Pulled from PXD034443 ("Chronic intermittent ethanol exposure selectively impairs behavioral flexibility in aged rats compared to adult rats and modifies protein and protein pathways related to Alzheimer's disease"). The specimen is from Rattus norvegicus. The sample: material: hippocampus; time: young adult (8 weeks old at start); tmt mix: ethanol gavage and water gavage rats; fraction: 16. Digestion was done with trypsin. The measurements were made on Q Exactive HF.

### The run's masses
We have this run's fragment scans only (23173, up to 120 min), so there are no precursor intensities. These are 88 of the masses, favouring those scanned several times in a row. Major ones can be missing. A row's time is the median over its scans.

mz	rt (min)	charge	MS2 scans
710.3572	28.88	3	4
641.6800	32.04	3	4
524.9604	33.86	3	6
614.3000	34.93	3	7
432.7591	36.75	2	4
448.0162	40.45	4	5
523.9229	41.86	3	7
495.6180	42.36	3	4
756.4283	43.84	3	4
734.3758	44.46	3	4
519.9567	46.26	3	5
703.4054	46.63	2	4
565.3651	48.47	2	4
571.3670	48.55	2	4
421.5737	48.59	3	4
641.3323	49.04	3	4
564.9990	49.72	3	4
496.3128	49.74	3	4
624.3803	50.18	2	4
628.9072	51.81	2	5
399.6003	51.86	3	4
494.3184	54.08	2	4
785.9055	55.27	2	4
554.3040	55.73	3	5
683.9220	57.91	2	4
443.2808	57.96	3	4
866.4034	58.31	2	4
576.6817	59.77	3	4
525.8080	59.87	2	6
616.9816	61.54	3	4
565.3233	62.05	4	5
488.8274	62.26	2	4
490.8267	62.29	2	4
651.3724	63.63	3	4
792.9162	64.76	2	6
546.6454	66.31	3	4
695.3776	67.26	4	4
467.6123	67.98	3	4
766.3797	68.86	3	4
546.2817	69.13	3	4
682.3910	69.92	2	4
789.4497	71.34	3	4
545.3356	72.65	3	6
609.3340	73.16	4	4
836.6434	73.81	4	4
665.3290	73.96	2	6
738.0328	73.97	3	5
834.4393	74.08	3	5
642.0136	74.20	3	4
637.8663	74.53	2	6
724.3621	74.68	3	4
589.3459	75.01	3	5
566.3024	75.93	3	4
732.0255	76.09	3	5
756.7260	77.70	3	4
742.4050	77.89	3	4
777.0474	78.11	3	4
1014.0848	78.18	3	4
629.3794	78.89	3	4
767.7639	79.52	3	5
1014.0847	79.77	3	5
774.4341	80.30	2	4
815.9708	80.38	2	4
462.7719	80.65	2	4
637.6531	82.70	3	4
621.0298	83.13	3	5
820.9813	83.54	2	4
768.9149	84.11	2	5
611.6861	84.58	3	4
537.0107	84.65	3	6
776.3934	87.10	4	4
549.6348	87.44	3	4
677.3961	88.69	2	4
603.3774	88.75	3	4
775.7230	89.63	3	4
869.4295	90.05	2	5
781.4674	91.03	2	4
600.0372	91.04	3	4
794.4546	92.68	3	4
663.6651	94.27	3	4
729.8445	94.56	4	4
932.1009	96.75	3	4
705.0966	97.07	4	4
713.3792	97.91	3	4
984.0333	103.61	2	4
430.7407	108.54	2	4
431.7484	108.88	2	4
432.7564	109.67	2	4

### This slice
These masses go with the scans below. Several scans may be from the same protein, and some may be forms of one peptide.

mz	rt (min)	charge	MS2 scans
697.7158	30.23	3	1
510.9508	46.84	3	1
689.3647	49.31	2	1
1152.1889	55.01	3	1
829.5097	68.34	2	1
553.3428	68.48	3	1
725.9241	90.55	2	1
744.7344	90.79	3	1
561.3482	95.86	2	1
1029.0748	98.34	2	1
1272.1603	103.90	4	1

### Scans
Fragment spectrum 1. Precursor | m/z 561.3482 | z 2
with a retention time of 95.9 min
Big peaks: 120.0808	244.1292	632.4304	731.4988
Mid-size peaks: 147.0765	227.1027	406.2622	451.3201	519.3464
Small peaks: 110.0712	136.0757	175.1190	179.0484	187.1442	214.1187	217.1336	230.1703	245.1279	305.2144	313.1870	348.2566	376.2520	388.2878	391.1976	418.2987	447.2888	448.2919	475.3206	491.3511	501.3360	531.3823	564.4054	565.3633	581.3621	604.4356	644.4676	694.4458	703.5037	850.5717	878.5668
Annotation:
120.08,imm. F
147.08,y(1)
217.13,int FP-CO
227.10,y(2)-NH3
244.13,y(2)
245.13,int FP
305.21,cleaved tag
391.20,y(3)
406.26,b(1)
491.35,a(2)
501.34,b(2)-H2O
519.35,b(2)
604.44,a(3)
632.43,b(3)
703.50,a(4)
731.50,b(4)
850.57,a(5)
878.57,b(5)
Best match: (+304.21)-TLLVFPQ
How sure: confident, 99%
From: Receptor-type tyrosine-protein phosphatase zeta (Ptprz1, Q62656)

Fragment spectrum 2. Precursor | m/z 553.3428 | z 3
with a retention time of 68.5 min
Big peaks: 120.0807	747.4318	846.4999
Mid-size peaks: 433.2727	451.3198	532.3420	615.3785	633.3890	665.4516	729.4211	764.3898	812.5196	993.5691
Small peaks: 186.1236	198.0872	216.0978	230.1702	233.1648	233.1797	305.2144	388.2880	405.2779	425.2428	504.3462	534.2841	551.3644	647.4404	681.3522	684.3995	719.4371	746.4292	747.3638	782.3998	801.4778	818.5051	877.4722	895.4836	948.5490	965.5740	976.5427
Annotation:
120.08,imm. F
198.09,int TN-H2O
216.10,int TN
305.21,cleaved tag
405.28,a(1)
433.27,b(1)
451.32,y(1)
504.35,a(2)
532.34,b(2)
615.38,b(3)-H2O
633.39,b(3)
647.44,y(3)-H2O
665.45,y(3)
719.44,a(4)
729.42,b(4)-H2O
747.43,b(4)
812.52,y(4)
818.51,a(5)
846.50,b(5)
965.57,a(6)
976.54,b(6)-NH3
993.57,b(6)
Best match: (+304.21)-QVTNVFITK(+304.21)
How sure: confident, 99%
From: Ectonucleotide pyrophosphatase/phosphodiesterase family member 5 (Enpp5, P84039)

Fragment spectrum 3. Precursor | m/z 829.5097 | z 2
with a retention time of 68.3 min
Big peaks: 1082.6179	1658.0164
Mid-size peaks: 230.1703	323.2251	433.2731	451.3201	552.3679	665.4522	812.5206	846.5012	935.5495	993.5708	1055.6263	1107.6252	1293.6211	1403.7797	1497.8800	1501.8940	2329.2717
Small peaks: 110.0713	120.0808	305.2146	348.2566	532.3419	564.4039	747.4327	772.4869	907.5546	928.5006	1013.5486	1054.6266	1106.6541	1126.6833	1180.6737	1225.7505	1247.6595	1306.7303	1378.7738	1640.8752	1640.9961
The same neutral mass as scan 2, in a different charge state and at about the same time. The peaks in common include that scan's b(1), b(2), b(4), b(5), b(6), y(1), y(3) and y(4).
Annotation:
120.08,imm. F
305.21,cleaved tag
433.27,b(1)
451.32,y(1)
532.34,b(2)
552.37,y(2)
665.45,y(3)
747.43,b(4)
812.52,y(4)
846.50,b(5)
993.57,b(6)
1106.65,b(7)
1126.68,y(7)
1225.75,y(8)
1658.02,precursor
Best match: (+304.21)-QVTNVFITK(+304.21)
How sure: confident, 99%
From: Ectonucleotide pyrophosphatase/phosphodiesterase family member 5 (Enpp5, P84039)

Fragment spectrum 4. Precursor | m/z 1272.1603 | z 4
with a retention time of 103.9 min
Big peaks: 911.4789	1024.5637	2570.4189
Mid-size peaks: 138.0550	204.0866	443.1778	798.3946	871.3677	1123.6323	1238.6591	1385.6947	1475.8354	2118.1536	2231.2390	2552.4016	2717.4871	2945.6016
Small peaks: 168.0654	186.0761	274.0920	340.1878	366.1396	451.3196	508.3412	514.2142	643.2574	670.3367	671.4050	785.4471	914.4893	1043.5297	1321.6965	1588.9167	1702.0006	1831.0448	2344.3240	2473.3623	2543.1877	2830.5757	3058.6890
Annotation:
340.19,int PEL
443.18,int PTED
451.32,y(1)
508.34,y(2)
514.21,int PTEDA
643.26,int PTEDAE
670.34,b(3)
671.41,y(3)
785.45,y(4)
798.39,b(4)
911.48,b(5)
914.49,y(5)
1024.56,b(6)
1043.53,y(6)
1123.63,b(7)
1238.66,b(8)
1321.70,b(9)-CH4SO
1385.69,b(9)
1475.84,y(7)
1588.92,y(8)
1702.00,y(9)
1831.04,y(10)
2118.15,y(13)
2231.24,y(14)
2344.32,y(15)
2473.36,y(16)
2552.40,y(17)-H2O
2570.42,y(17)
2717.49,y(18)
2830.58,y(19)
2945.60,y(20)
3058.69,y(21)
Best match: (+304.21)-YSDQLIVDM(+15.99)PTEDAELDLFPELIGTEEIIK(+304.21)EENYGK(+304.21)
How sure: confident, 99%
From: Receptor-type tyrosine-protein phosphatase zeta (Ptprz1, Q62656)

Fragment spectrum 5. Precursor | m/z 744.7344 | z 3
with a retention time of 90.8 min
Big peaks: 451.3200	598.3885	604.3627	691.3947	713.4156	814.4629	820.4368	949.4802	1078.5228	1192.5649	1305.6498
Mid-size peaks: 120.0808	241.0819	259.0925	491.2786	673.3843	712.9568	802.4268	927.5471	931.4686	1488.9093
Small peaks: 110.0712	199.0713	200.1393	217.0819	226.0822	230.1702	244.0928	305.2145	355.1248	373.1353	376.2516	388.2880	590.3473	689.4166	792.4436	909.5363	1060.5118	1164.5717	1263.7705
Annotation:
120.08,imm. F
199.07,int SE-H2O
217.08,int SE
226.08,int EN-H2O
241.08,int EE-H2O
244.09,int EN
259.09,int EE
305.21,cleaved tag
355.12,int EEN-H2O
373.14,int EEN
376.25,b(1)
451.32,y(1)
491.28,b(2)
598.39,y(2)
604.36,b(3)
673.38,b(4)-H2O
691.39,b(4)
713.42,y(3)
792.44,a(5)
802.43,b(5)-H2O
814.46,y(4)
820.44,b(5)
909.54,y(5)-H2O
927.55,y(5)
931.47,b(6)-H2O
949.48,b(6)
1060.51,b(7)-H2O
1078.52,b(7)
1164.57,a(8)
1192.56,b(8)
1305.65,b(9)
Best match: (+304.21)-ADLSEEENLLTDFK(+304.21)
How sure: confident, 99%
From: Receptor-type tyrosine-protein phosphatase zeta (Ptprz1, Q62656)

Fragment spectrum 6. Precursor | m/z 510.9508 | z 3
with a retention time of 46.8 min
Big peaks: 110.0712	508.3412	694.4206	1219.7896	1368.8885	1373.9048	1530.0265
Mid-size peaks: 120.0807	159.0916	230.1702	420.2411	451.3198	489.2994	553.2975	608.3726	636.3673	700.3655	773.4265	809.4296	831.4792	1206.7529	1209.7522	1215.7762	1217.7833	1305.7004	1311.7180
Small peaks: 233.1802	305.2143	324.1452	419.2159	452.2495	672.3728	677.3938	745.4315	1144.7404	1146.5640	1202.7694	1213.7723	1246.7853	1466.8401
Annotation:
110.07,imm. H
120.08,imm. F
159.09,imm. W
305.21,cleaved tag
324.15,int HW
419.22,b(4)^2+
451.32,y(1)
452.25,b(1)
489.30,b(2)-CH4SO
508.34,y(2)
553.30,b(2)
636.37,b(3)-CH4SO
672.37,a(3)
677.39,y(3)-NH3
694.42,y(3)
700.37,b(3)
773.43,b(4)-CH4SO
831.48,y(4)
Best match: (+304.21)-M(+15.99)TFHWGK(+304.21)
How sure: confident, 99%
From: Receptor-type tyrosine-protein phosphatase zeta (Ptprz1, Q62656)

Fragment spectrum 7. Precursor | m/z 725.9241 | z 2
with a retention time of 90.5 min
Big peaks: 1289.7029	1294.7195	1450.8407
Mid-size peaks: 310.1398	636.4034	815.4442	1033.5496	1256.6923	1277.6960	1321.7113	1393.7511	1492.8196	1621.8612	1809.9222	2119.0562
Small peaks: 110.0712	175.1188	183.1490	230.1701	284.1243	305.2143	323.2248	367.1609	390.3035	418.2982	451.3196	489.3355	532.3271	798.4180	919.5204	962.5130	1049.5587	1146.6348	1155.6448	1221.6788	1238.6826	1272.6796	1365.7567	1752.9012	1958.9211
Annotation:
175.12,y(1)
305.21,cleaved tag
390.30,a(1)
418.30,b(1)
489.34,b(2)
532.33,y(4)
636.40,b(3)
798.42,y(7)-NH3
815.44,y(7)
919.52,b(6)
962.51,y(8)
1033.55,y(9)
1450.84,precursor
Best match: (+304.21)-LAFPGEMLLR
How sure: confident, 99%
From: Amino acid transporter (Slc1a4, A6JQ21)

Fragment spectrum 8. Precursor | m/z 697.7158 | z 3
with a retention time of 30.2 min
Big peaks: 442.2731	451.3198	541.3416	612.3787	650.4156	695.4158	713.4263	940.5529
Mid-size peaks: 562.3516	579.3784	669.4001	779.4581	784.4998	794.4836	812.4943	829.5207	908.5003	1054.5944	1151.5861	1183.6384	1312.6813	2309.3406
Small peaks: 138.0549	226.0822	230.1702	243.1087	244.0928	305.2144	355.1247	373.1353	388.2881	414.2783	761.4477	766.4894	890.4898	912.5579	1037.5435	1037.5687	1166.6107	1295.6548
Annotation:
226.08,int NE-H2O
243.11,int QN
244.09,int NE
305.21,cleaved tag
355.12,int NEE-H2O
373.14,int NEE
414.28,a(1)
442.27,b(1)
451.32,y(1)
541.34,b(2)
562.35,y(2)-NH3
579.38,y(2)
612.38,b(3)
650.42,y(3)
695.42,b(4)-H2O
713.43,b(4)
761.45,y(4)-H2O
779.46,y(4)
784.50,a(5)
794.48,b(5)-H2O
812.49,b(5)
890.49,y(5)-H2O
908.50,y(5)
912.56,a(6)
940.55,b(6)
1037.54,y(6)
1037.57,b(7)-NH3
1054.59,b(7)
1151.59,y(7)
1166.61,b(8)-NH3
1183.64,b(8)
1295.65,b(9)-NH3
1312.68,b(9)
Best match: (+304.21)-HVATVQNEEEAQK(+304.21)
How sure: confident, 99%
From: Proliferation-inducing protein 13 (C13h1orf21, A6ICT2)

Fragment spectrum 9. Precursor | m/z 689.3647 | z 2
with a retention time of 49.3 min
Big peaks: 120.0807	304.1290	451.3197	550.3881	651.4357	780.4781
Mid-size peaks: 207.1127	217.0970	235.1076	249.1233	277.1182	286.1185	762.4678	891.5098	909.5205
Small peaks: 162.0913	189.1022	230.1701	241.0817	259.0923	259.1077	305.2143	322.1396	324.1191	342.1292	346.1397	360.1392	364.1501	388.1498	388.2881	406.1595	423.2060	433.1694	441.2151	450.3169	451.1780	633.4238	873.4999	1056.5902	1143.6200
Annotation:
120.08,imm. F
207.11,a(2)
217.10,b(2)-H2O
235.11,b(2)
241.08,int EE-H2O
249.12,int FE-CO
259.09,int EE
259.11,int FE-H2O
277.12,int FE
304.13,b(3)-H2O
305.21,cleaved tag
322.14,b(3)
342.13,int EET-H2O
346.14,int SFE-H2O
360.14,int EET
364.15,int SFE
388.15,int FEE-H2O
406.16,int FEE
451.32,y(1)
550.39,y(2)
633.42,y(3)-H2O
651.44,y(3)
762.47,y(4)-H2O
780.48,y(4)
891.51,y(5)-H2O
909.52,y(5)
1056.59,y(6)
1143.62,y(7)
Best match: FSSFEETVK(+304.21)
How sure: confident, 99%
From: Receptor-type tyrosine-protein phosphatase zeta (Ptprz1, Q62656)

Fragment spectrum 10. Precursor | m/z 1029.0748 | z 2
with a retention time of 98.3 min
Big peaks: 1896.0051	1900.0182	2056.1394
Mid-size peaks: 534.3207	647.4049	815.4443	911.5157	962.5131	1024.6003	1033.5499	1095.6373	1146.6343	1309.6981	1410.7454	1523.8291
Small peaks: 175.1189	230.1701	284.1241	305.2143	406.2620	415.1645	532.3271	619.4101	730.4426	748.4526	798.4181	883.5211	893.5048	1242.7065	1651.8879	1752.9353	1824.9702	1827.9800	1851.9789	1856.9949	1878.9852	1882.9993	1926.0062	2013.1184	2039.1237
Compared with scan 7, this peptide measures about 606.30 Da heavier. Shared peaks include scan 7's y(1), y(4), y(7), y(8) and y(9). Moved by the same mass: scan 7's b(1) to 1024.60 (b(6) here), b(2) to 1095.64 (b(7) here), b(3) to 1242.71 (b(8) here).
Annotation:
175.12,y(1)
284.12,int PGE
305.21,cleaved tag
406.26,b(1)
415.16,int PGEM
532.33,y(4)
534.32,b(2)
619.41,a(3)
647.40,b(3)
730.44,b(4)-H2O
748.45,b(4)
798.42,y(7)-NH3
815.44,y(7)
883.52,a(5)
893.50,b(5)-H2O
911.52,b(5)
962.51,y(8)
1024.60,b(6)
1033.55,y(9)
1095.64,b(7)
1146.63,y(10)
1242.71,b(8)
1309.70,y(11)
1410.75,y(12)
1523.83,y(13)
1651.89,y(14)
1752.94,b(13)-NH3
Best match: (+304.21)-TQITYLAFPGEMLLR
How sure: confident, 99%
From: Amino acid transporter (Slc1a4, A6JQ21)

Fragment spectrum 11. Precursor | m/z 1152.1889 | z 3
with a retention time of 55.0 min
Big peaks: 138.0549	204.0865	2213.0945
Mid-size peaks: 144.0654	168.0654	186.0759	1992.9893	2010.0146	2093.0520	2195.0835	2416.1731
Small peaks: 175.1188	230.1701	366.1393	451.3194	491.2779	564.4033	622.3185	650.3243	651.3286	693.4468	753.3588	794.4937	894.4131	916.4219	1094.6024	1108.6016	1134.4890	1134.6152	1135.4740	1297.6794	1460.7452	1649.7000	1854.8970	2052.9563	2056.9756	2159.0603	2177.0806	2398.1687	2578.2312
Annotation:
138.05,HexNAc fragment
144.07,HexNAc fragment
168.07,HexNAc-2H2O
186.08,HexNAc-H2O
204.09,HexNAc
366.14,HexHexNAc
451.32,y(1)
491.28,b(2)
564.40,y(2)
622.32,b(3)
693.45,y(3)
753.36,b(4)
794.49,y(4)
916.42,b(5)
1094.60,y(7)
2010.01,Y0
2213.09,Y1
2416.17,Y2
2578.23,Y3
Best match: (+304.21)-GEMMYGNETELK(+304.21), glycosylated (about 1445 Da of glycan, composition uncertain)
How sure: fairly confident, 90%
From: Receptor-type tyrosine-protein phosphatase zeta (Ptprz1, Q62656)

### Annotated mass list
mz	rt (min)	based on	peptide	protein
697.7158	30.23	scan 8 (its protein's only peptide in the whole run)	(+304.21)-HVATVQNEEEAQK(+304.21)	C13h1orf21 (rests on one peptide)
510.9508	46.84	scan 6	(+304.21)-M(+15.99)TFHWGK(+304.21)	Ptprz1
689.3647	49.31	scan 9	FSSFEETVK(+304.21)	Ptprz1
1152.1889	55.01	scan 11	(+304.21)-GEMMYGNETELK(+304.21) with an N-glycan of about 1445 Da, composition not settled	Ptprz1
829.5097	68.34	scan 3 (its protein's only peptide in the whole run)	(+304.21)-QVTNVFITK(+304.21)	Enpp5 (rests on one peptide)
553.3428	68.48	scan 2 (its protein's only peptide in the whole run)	(+304.21)-QVTNVFITK(+304.21)	Enpp5 (rests on one peptide)
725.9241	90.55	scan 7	(+304.21)-LAFPGEMLLR	Slc1a4
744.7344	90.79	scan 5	(+304.21)-ADLSEEENLLTDFK(+304.21)	Ptprz1
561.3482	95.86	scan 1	(+304.21)-TLLVFPQ	Ptprz1
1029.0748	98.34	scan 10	(+304.21)-TQITYLAFPGEMLLR	Slc1a4
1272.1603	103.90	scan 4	(+304.21)-YSDQLIVDM(+15.99)PTEDAELDLFPELIGTEEIIK(+304.21)EENYGK(+304.21)	Ptprz1

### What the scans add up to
- Scans 1, 4, 5, 6, 9 and 11: 6 peptides of Receptor-type tyrosine-protein phosphatase zeta (Ptprz1, Q62656). These scans cover residues 126-132, 163-171, 400-435, 544-550, 573-586 and 1052-1063 of its 2316 residues.
- Scans 7 and 10: 2 peptides of Amino acid transporter (Slc1a4, A6JQ21). These scans cover residues 67-81 of its 529 residues.